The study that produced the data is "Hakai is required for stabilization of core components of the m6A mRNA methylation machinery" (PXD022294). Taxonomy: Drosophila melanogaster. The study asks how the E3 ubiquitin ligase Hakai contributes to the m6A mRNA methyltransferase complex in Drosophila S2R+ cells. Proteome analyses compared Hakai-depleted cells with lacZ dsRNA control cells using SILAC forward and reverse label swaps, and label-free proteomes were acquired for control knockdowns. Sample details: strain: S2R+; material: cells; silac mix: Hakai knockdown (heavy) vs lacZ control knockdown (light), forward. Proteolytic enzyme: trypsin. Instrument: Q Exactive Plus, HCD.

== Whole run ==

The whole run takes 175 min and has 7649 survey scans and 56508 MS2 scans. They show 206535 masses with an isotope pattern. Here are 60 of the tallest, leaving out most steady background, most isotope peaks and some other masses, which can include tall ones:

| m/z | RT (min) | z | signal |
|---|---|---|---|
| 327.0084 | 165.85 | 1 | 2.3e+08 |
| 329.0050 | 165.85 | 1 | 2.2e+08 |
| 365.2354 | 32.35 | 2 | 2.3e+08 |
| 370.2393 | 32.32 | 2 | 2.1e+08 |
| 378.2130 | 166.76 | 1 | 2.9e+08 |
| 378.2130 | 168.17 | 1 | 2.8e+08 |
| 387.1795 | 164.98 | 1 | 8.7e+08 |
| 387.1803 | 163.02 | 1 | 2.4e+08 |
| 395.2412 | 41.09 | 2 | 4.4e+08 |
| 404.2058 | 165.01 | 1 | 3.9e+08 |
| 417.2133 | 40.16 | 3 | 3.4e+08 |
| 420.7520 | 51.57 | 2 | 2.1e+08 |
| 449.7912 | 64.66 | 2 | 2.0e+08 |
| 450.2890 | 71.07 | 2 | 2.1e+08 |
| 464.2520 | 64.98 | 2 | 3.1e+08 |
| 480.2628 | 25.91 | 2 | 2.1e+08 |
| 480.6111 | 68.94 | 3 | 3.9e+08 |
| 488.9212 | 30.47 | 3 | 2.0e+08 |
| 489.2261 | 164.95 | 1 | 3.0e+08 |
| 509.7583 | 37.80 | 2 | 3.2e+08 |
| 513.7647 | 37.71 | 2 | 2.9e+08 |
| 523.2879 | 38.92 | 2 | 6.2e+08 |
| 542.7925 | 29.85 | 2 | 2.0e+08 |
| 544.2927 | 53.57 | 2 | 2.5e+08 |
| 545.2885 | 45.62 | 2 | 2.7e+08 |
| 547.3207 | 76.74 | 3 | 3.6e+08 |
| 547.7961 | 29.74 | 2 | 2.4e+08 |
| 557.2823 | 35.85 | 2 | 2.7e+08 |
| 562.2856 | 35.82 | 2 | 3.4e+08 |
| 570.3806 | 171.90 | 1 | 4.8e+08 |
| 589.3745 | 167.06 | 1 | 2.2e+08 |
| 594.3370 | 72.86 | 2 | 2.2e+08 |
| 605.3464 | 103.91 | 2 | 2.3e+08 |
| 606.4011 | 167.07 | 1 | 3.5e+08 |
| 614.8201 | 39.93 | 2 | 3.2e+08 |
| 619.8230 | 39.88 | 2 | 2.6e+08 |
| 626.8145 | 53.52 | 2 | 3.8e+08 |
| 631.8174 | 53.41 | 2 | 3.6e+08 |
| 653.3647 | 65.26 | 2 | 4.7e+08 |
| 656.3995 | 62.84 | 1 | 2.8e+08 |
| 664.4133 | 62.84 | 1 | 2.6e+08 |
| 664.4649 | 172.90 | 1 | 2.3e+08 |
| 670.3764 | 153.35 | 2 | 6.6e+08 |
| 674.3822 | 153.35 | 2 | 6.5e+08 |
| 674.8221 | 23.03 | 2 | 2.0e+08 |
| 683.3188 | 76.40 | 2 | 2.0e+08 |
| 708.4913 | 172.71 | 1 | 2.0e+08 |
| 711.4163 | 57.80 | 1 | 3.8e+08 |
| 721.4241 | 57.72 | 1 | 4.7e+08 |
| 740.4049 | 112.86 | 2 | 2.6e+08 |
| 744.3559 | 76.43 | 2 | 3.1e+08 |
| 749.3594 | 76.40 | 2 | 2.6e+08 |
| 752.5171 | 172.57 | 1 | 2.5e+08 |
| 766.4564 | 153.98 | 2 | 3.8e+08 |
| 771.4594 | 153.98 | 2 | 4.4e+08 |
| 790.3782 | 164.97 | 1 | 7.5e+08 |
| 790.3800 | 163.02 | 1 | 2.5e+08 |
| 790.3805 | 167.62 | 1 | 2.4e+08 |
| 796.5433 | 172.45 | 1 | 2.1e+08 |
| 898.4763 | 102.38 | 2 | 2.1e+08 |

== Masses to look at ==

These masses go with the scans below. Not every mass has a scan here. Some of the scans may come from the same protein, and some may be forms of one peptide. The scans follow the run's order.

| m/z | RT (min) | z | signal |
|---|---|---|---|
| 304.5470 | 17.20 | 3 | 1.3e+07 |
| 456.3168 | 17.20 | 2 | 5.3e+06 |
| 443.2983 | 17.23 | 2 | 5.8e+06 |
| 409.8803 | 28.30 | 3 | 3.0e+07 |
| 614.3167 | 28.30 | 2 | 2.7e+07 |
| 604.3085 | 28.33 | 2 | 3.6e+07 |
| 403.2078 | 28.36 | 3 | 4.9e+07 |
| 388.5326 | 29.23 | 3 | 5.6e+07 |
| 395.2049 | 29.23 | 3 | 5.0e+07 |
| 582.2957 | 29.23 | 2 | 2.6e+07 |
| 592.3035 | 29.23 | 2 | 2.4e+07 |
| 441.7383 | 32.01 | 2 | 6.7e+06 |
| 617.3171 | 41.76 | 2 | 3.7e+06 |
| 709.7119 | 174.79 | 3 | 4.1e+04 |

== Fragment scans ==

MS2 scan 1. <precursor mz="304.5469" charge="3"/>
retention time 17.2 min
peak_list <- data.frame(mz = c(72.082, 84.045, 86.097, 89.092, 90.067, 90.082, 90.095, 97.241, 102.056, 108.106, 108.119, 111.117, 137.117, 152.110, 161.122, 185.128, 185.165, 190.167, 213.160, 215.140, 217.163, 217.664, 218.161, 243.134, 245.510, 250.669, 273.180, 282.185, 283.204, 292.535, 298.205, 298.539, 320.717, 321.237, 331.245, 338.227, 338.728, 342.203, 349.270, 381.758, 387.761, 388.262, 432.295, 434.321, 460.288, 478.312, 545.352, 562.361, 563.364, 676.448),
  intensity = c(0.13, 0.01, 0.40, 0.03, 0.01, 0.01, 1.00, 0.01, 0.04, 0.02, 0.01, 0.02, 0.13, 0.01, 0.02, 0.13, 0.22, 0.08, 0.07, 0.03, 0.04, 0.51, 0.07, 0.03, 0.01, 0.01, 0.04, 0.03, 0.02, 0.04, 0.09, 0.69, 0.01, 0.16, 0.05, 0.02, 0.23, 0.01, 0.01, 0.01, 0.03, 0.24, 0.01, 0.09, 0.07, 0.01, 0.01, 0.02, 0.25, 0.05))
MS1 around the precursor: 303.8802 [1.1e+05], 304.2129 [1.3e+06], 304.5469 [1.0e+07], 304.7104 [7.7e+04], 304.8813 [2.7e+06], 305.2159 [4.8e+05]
First choice: K(+8)VIELK(+8)R(+10) 99%
Protein: Chaperonin containing TCP1 subunit 6 (CCT6, Q9VXQ5)
Labelled peaks:
* 217.664 = y3++
* 86.097 = imm L/I
* 563.364 = y4
* 388.262 = y6++
* 338.728 = y5++
* 185.165 = internal VI-CO
* 321.237 = y2
* 72.082 = imm V
* 185.128 = y1
* 434.321 = y3
* 213.160 = internal VI
* 676.448 = y5
* 273.180 = y4-H2O++
* 102.056 = imm E
* 282.185 = y4++
* 243.134 = internal IE
* 215.140 = internal IE-CO
* 161.122 = y2++
* 545.352 = y4-H2O
* 342.203 = internal VIE
* 478.312 = b4
* 84.045 = imm E-H2O
* 349.270 = b3

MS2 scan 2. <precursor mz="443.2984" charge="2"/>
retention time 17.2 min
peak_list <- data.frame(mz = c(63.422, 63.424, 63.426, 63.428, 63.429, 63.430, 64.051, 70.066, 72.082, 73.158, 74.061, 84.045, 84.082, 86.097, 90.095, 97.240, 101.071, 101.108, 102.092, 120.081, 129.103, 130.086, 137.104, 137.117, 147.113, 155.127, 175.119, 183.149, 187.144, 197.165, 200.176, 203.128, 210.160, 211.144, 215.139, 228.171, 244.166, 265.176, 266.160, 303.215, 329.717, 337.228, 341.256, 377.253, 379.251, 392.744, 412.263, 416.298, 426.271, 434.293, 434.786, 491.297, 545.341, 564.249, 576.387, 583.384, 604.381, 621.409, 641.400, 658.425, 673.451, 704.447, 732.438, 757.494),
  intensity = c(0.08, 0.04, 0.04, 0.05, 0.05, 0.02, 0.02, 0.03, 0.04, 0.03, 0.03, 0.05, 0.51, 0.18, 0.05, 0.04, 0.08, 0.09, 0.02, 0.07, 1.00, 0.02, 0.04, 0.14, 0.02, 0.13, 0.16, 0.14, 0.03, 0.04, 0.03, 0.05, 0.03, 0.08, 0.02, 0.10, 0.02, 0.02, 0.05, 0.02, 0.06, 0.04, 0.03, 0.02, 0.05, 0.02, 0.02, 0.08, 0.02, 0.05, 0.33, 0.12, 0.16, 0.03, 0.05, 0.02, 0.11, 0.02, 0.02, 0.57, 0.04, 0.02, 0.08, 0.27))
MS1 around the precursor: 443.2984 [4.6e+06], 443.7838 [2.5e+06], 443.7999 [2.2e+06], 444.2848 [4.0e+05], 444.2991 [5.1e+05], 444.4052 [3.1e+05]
First choice: KVIELKR 99%
Protein: Chaperonin containing TCP1 subunit 6 (CCT6, Q9VXQ5)
Labelled peaks:
* 658.425 = y5
* 84.082 = imm K-NH3
* 434.786 = precursor-NH3++
* 757.494 = y6
* 86.097 = imm L/I
* 545.341 = y4
* 175.119 = y1
* 228.171 = b2
* 101.108 = a1
* 211.144 = b2-NH3
* 416.298 = y3
* 329.717 = y5++
* 379.251 = y6++
* 434.293 = precursor-H2O++
* 84.045 = imm E-H2O
* 72.082 = imm V
* 210.160 = b2-H2O
* 341.256 = b3
* 200.176 = a2
* 583.384 = b5
* 303.215 = y2
* 641.400 = y5-NH3

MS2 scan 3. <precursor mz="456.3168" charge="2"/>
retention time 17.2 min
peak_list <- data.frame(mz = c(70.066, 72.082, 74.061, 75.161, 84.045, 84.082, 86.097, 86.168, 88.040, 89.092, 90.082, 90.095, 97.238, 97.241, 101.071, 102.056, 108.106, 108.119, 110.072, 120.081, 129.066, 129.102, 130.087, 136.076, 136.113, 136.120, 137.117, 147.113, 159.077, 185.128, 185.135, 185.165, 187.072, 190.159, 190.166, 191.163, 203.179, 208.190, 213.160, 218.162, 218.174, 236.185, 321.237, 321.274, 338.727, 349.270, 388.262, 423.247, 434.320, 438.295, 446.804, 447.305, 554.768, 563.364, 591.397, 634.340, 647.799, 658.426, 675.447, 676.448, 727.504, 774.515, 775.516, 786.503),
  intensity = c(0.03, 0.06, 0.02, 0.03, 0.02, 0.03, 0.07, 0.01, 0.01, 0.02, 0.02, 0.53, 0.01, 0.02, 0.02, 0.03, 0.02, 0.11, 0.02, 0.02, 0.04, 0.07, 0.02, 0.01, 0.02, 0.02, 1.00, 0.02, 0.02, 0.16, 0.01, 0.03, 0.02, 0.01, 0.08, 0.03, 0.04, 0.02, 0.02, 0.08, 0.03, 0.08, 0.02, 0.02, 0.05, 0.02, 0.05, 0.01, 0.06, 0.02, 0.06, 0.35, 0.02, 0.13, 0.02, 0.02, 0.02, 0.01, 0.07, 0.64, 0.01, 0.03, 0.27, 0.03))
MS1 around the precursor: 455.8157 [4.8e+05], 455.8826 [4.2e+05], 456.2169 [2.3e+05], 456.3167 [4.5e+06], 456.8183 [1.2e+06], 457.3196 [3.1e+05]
Same neutral mass as scan 1, in a different charge state and at about the same time. Recurring here: scan 1's b3, y1, y2, y3, y4, y5, y5++ and y6++.
First choice: K(+8)VIELK(+8)R(+10) 99%
Protein: Chaperonin containing TCP1 subunit 6 (CCT6, Q9VXQ5)
Labelled peaks:
* 676.448 = y5
* 775.516 = y6
* 185.128 = y1
* 563.364 = y4
* 236.185 = b2
* 86.097 = imm L/I
* 434.320 = y3
* 72.082 = imm V
* 338.727 = y5++
* 388.262 = y6++
* 102.056 = imm E
* 218.174 = b2-H2O
* 185.165 = internal VI-CO
* 321.237 = y2
* 349.270 = b3
* 84.045 = imm E-H2O
* 591.397 = b5
* 213.160 = internal VI
* 208.190 = a2
* 321.274 = a3
* 727.504 = b6

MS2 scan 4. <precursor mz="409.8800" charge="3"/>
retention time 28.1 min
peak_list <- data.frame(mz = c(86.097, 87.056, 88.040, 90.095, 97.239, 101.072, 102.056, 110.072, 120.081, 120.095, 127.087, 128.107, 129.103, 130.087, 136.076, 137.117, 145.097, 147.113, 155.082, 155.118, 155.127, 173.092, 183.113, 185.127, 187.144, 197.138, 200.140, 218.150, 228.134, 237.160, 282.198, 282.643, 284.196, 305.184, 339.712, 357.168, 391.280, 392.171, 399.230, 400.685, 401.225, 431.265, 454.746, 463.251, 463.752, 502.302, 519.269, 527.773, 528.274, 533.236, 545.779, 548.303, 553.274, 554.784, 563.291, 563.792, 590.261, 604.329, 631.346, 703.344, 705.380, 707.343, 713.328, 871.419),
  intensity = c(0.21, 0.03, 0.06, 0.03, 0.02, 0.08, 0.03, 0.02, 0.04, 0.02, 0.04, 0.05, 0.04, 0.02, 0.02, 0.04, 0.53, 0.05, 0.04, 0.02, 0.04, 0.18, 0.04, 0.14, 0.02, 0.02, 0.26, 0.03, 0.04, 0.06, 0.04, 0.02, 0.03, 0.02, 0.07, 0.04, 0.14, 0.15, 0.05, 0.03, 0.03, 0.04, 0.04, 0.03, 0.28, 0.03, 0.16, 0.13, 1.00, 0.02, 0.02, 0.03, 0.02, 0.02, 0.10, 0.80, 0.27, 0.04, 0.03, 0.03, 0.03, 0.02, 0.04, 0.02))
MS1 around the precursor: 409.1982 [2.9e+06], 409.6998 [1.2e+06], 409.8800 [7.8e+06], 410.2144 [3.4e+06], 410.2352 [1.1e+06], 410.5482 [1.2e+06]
First choice: TAEER(+10)EAFVR(+10) 99%
Protein: Chaperonin containing TCP1 subunit 6 (CCT6, Q9VXQ5)
Labelled peaks:
* 528.274 = y8++
* 563.792 = y9++
* 145.097 = a2
* 463.752 = y7++
* 173.092 = b2
* 519.269 = y8-H2O++
* 185.127 = y1
* 399.230 = y6++
* 120.081 = imm F
* 431.265 = y3
* 454.746 = y7-H2O++
* 155.082 = b2-H2O
* 502.302 = y4
* 102.056 = imm E
* 284.196 = y2
* 631.346 = y5
* 554.784 = y9-H2O++

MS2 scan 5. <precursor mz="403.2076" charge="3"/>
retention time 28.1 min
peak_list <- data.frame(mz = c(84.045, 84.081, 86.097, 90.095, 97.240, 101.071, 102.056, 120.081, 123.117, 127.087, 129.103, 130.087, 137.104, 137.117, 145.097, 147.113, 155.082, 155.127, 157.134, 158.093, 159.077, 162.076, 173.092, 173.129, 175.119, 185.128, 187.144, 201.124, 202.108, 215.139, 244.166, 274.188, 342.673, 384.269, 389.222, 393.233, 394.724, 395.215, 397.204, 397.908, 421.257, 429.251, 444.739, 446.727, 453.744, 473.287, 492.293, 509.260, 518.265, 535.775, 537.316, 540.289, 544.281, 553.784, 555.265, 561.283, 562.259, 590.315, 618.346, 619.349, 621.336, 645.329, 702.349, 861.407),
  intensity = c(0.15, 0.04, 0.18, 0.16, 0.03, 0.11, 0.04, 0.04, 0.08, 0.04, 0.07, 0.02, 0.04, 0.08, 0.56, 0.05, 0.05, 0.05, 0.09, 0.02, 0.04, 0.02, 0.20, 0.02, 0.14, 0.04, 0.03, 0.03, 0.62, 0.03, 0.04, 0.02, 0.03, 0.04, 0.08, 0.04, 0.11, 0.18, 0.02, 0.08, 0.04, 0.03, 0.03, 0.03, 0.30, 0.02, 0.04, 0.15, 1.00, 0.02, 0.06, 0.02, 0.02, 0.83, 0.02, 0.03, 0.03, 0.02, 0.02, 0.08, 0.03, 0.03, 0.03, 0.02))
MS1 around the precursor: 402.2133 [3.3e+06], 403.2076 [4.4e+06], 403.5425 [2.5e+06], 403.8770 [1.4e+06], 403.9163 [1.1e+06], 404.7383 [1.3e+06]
Relative to scan 4, this peptide measures about 20.02 Da lighter. Shared peaks include that scan's b2. Moved by the same mass, divided by the ion's charge: scan 4's y6++ to 389.222, y7++ to 453.744, y8++ to 518.265, y9++ to 553.784.
First choice: TAEEREAFVR 99%
Protein: Chaperonin containing TCP1 subunit 6 (CCT6, Q9VXQ5)
Labelled peaks:
* 518.265 = y8++
* 553.784 = y9++
* 145.097 = a2
* 453.744 = y7++
* 173.092 = b2
* 84.045 = imm E-H2O
* 509.260 = y8-H2O++
* 175.119 = y1
* 389.222 = y6++
* 155.082 = b2-H2O
* 102.056 = imm E
* 120.081 = imm F
* 492.293 = y4
* 421.257 = y3
* 621.336 = y5
* 444.739 = y7-H2O++
* 274.188 = y2
* 397.204 = precursor-H2O+++
* 158.093 = y1-NH3

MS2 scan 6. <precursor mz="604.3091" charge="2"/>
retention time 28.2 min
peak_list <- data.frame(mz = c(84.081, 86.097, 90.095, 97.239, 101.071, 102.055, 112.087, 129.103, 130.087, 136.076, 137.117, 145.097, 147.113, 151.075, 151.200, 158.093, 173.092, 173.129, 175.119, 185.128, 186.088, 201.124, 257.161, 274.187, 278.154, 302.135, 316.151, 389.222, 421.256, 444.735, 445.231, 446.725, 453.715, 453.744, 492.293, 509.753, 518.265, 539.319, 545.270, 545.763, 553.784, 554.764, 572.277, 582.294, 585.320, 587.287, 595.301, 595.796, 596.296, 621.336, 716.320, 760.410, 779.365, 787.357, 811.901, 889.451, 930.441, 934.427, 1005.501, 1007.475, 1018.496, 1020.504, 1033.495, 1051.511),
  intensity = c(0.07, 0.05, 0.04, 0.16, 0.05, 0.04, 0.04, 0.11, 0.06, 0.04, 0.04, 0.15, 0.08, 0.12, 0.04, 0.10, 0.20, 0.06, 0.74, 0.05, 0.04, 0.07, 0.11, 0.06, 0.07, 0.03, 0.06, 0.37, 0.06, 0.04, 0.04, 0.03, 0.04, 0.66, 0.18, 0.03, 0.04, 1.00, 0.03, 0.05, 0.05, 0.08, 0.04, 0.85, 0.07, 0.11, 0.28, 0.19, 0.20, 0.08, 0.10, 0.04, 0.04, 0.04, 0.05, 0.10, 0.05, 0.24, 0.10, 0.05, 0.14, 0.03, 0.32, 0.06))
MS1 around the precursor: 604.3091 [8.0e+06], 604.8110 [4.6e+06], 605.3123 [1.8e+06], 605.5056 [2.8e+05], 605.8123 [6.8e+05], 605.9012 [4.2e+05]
The same neutral mass as scan 5, in a different charge state and at about the same time. Recurring here: scan 5's y2, y3, y4, y5, y6++, y7++, y8++ and y9++.
First choice: TAEEREAFVR 99%
Protein: Chaperonin containing TCP1 subunit 6 (CCT6, Q9VXQ5)
Labelled peaks:
* 175.119 = y1
* 453.744 = y7++
* 389.222 = y6++
* 1033.495 = b9
* 595.301 = precursor-H2O++
* 934.427 = b8
* 596.296 = precursor-NH3++ isotope
* 173.092 = b2
* 595.796 = precursor-NH3++
* 492.293 = y4
* 145.097 = a2
* 1018.496 = y8-NH3
* 257.161 = y2-NH3
* 716.320 = b6
* 889.451 = y7-NH3
* 158.093 = y1-NH3
* 1005.501 = a9
* 621.336 = y5
* 421.256 = y3
* 274.187 = y2
* 553.784 = y9++
* 102.055 = imm E
* 518.265 = y8++
* 787.357 = b7
* 112.087 = imm R-NH3
* 760.410 = y6-NH3
* 445.231 = y7-NH3++
* 444.735 = y7-H2O++
* 302.135 = b3
* 509.753 = y8-NH3++
* 545.270 = y9-NH3++

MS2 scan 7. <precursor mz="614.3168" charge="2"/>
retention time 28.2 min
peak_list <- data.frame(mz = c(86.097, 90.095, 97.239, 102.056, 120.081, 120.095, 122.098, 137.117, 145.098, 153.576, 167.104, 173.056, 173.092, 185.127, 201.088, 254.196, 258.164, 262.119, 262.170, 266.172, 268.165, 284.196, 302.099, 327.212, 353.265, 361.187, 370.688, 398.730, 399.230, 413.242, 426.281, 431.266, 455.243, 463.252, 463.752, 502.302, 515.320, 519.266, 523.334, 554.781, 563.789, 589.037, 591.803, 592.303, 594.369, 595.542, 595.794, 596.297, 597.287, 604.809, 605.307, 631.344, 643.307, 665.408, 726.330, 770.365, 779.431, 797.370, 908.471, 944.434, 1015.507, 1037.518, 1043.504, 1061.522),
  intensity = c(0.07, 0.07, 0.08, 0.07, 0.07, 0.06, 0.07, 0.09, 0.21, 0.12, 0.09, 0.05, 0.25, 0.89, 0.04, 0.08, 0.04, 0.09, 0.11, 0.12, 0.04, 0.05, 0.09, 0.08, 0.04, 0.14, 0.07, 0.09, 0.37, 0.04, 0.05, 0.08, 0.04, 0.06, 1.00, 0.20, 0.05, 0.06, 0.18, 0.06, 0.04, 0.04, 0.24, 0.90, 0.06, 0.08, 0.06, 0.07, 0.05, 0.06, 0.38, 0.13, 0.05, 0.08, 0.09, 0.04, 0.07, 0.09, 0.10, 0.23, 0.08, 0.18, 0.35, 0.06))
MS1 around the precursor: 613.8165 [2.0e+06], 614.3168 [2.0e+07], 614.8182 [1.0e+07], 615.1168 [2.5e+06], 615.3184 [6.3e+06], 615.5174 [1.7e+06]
Same neutral mass as scan 4, at another charge and at about the same time. Recurring here: that scan's y1, y2, y3, y4, y5, y6++, y7++ and y9++.
First choice: TAEER(+10)EAFVR(+10) 99%
Protein: Chaperonin containing TCP1 subunit 6 (CCT6, Q9VXQ5)
Labelled peaks:
* 463.752 = y7++
* 185.127 = y1
* 605.307 = precursor-H2O++
* 399.230 = y6++
* 1043.504 = b9
* 173.092 = b2
* 944.434 = b8
* 145.098 = a2
* 502.302 = y4
* 631.344 = y5
* 726.330 = b6
* 797.370 = b7
* 1015.507 = a9
* 431.266 = y3
* 102.056 = imm E
* 120.081 = imm F
* 554.781 = y9-H2O++
* 519.266 = y8-H2O++
* 284.196 = y2
* 597.287 = b5
* 563.789 = y9++
* 201.088 = internal AE
* 455.243 = y7-NH3++

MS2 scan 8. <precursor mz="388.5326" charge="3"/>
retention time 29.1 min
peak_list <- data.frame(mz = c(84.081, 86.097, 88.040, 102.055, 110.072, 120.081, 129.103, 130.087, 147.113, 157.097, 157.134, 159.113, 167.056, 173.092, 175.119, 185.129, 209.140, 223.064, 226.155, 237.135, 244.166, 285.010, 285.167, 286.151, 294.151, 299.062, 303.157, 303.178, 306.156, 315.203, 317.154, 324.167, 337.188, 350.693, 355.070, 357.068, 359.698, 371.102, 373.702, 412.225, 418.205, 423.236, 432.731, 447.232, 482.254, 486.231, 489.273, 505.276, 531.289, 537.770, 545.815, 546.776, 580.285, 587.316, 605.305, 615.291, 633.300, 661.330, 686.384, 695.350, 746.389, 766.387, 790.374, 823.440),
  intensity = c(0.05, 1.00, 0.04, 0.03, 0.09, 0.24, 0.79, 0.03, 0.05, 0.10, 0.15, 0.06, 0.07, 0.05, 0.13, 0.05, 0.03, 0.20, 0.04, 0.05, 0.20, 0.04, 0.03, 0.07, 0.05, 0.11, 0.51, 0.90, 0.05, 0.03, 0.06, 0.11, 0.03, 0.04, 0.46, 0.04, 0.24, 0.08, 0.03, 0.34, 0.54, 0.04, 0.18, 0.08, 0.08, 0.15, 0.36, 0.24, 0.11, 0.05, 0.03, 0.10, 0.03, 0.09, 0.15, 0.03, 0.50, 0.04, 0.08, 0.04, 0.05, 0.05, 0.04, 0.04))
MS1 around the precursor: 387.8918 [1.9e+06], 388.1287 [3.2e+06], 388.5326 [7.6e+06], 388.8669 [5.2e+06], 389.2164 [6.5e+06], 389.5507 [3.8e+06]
First choice: AEREFIDQR 99%
Protein: Chaperonin containing TCP1 subunit 6 (CCT6, Q9VXQ5)
Labelled peaks:
* 86.097 = imm L/I
* 303.178 = y2
* 418.205 = y3
* 633.300 = b5
* 120.081 = imm F
* 605.305 = a5
* 486.231 = b4
* 175.119 = y1
* 531.289 = y4
* 546.776 = y8++
* 482.254 = y7++
* 286.151 = y2-NH3
* 317.154 = b5++
* 537.770 = y8-H2O++
* 746.389 = b6
* 173.092 = a2
* 790.374 = y6-NH3
* 661.330 = y5-NH3
* 88.040 = imm D
* 102.055 = imm E
* 285.167 = y2-H2O
* 615.291 = b5-H2O
Probable co-eluting peptide: GVSVHVSNAAPK (3+, m/z 389.22): y1 147.113, b2 157.097, y2 244.166, y3 315.203, y6 587.316, y7 686.384, y8 823.440

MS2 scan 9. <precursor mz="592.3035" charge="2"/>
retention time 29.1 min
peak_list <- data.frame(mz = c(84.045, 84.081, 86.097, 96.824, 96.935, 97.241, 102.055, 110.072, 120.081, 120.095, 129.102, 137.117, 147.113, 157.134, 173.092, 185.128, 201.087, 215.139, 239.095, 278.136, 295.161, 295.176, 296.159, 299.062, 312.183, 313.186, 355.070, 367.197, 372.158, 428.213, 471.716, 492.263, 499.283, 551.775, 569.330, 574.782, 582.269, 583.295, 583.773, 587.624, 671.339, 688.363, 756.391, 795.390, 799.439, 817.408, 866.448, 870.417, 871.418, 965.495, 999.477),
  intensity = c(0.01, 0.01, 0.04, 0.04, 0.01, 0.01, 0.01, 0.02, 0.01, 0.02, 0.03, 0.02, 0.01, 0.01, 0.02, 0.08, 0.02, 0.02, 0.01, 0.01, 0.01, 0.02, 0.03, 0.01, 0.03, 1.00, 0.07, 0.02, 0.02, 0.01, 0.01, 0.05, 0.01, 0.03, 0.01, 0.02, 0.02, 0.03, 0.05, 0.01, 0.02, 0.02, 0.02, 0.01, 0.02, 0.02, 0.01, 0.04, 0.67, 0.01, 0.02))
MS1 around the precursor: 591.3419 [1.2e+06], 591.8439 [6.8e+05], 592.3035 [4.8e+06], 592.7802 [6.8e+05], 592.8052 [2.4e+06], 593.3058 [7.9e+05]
First choice: AER(+10)EFIDQR(+10) 99%
Protein: Chaperonin containing TCP1 subunit 6 (CCT6, Q9VXQ5)
Labelled peaks:
* 313.186 = y2
* 871.418 = b7
* 185.128 = y1
* 492.263 = y7++
* 86.097 = imm L/I
* 583.295 = precursor-H2O++
* 296.159 = y2-NH3
* 367.197 = b3
* 173.092 = a2
* 295.176 = y2-H2O
* 756.391 = b6
* 999.477 = b8
* 817.408 = y6
* 688.363 = y5
* 201.087 = b2
* 671.339 = y5-NH3
* 120.081 = imm F
* 84.045 = imm E-H2O
* 428.213 = y3
* 102.055 = imm E

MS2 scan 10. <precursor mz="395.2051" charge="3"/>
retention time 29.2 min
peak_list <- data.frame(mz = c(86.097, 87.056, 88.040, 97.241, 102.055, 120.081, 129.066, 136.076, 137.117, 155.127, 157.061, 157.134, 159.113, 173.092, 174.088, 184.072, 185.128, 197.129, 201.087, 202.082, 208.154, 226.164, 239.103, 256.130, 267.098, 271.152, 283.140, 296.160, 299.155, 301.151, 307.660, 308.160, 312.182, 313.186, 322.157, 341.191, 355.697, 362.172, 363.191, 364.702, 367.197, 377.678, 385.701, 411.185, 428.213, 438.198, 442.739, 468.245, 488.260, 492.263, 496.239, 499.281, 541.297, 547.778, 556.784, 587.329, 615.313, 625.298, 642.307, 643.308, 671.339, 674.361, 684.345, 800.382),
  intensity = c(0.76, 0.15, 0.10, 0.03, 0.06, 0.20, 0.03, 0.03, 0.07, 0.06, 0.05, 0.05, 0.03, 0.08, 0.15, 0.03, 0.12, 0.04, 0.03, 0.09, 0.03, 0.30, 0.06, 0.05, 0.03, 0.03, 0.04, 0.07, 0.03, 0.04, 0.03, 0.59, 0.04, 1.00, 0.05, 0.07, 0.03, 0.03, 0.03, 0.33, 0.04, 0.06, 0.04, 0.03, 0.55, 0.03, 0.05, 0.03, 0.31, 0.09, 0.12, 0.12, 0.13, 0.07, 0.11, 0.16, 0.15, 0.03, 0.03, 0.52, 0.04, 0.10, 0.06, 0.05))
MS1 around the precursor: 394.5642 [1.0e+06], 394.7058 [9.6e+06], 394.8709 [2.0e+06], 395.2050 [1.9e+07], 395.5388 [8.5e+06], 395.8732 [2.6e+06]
The same neutral mass as scan 9, at another charge and at about the same time. Shared peaks include that scan's b2, b3, y1, y2, y3 and y7++.
First choice: AER(+10)EFIDQR(+10) 99%
Protein: Chaperonin containing TCP1 subunit 6 (CCT6, Q9VXQ5)
Labelled peaks:
* 313.186 = y2
* 86.097 = imm L/I
* 428.213 = y3
* 643.308 = b5
* 120.081 = imm F
* 615.313 = a5
* 541.297 = y4
* 185.128 = y1
* 496.239 = b4
* 556.784 = y8++
* 88.040 = imm D
* 492.263 = y7++
* 173.092 = a2
* 296.160 = y2-NH3
* 547.778 = y8-H2O++
* 102.055 = imm E
* 800.382 = y6-NH3
* 322.157 = b5++
* 367.197 = b3
* 671.339 = y5-NH3
* 625.298 = b5-H2O
* 201.087 = b2
* 271.152 = y4++
* 468.245 = a4
* 411.185 = y3-NH3

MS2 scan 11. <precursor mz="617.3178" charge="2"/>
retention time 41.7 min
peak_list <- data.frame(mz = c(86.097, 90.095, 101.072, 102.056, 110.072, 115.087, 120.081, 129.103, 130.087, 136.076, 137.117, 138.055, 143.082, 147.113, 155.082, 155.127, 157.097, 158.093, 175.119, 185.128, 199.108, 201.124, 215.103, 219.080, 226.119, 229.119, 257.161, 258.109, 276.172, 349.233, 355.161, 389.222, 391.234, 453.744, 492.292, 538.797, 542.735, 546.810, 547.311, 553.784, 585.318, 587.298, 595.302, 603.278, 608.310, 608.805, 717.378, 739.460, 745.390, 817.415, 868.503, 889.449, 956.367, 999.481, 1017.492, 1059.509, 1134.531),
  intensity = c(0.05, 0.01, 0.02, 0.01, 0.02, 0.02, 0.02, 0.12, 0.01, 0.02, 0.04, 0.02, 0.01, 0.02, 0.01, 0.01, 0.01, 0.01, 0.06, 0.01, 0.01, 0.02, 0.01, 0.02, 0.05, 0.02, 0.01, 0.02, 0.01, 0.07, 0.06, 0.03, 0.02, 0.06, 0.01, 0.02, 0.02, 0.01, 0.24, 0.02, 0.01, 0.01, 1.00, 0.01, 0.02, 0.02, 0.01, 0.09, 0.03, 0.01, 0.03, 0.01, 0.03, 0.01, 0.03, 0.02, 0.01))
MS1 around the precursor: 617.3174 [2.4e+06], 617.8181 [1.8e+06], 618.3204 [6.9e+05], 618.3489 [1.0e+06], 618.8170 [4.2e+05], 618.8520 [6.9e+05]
First choice: (+26)-TAEEREAFVR 40%
Protein: Chaperonin containing TCP1 subunit 6 (CCT6, Q9VXQ5), if the peptide is right
Labelled peaks:
* 175.119 = y1
* 453.744 = y7++
* 389.222 = y6++
* 553.784 = y9++
* 608.805 = precursor-NH3++
* 120.081 = imm F
* 608.310 = precursor-H2O++
* 1059.509 = b9
* 199.108 = b2
* 102.056 = imm E
* 492.292 = y4
* 257.161 = y2-NH3
* 889.449 = y7-NH3
* 158.093 = y1-NH3

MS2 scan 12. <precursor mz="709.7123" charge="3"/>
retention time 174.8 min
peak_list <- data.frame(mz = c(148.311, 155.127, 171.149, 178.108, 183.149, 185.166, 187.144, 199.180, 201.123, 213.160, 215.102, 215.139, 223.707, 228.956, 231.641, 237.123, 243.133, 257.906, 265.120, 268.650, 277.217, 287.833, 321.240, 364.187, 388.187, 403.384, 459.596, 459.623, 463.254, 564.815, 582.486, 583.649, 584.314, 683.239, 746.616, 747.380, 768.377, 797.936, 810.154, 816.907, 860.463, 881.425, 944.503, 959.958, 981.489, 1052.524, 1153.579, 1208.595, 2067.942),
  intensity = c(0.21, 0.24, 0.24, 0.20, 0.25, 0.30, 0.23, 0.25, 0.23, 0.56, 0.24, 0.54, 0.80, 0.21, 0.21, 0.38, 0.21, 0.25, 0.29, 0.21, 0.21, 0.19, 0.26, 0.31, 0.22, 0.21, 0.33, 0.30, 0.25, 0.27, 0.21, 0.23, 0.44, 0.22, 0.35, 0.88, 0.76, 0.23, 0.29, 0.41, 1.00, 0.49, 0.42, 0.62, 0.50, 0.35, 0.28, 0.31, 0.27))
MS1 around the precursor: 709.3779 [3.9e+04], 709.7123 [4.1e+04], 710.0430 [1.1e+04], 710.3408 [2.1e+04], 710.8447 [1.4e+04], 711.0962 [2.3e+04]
First choice: RLENAYILTANVSLEYEK at M+1 90%
Protein: Chaperonin containing TCP1 subunit 6 (CCT6, Q9VXQ5)
Labelled peaks:
* 860.463 = b7
* 747.380 = b6
* 768.377 = y6
* 981.489 = y8
* 584.314 = b5
* 1052.524 = y9
* 1153.579 = y10

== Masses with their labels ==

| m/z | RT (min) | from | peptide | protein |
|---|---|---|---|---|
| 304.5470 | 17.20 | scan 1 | K(+8)VIELK(+8)R(+10) | CCT6 |
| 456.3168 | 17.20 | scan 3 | K(+8)VIELK(+8)R(+10) | CCT6 |
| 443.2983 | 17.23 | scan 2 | KVIELKR | CCT6 |
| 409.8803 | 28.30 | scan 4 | TAEER(+10)EAFVR(+10) | CCT6 |
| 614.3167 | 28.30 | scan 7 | TAEER(+10)EAFVR(+10) | CCT6 |
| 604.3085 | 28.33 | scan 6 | TAEEREAFVR | CCT6 |
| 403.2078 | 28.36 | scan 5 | TAEEREAFVR | CCT6 |
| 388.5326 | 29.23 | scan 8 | AEREFIDQR | CCT6 |
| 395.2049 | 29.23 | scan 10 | AER(+10)EFIDQR(+10) | CCT6 |
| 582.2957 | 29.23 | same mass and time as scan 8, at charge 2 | AEREFIDQR | CCT6 |
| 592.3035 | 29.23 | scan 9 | AER(+10)EFIDQR(+10) | CCT6 |
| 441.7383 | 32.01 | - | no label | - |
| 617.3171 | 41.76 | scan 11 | (+26)-TAEEREAFVR (only a guess) | CCT6, if the peptide is right |
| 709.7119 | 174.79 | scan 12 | RLENAYILTANVSLEYEK at M+1 | CCT6 |

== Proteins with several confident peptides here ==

- Scans 1, 2, 3, 4, 5, 6, 7, 8, 9, 10 and 12: 4 peptides of Chaperonin containing TCP1 subunit 6 (CCT6, Q9VXQ5). These scans cover residues 226-243, 254-272 and 275-281 of its 533 residues. Scan 11 may belong here too.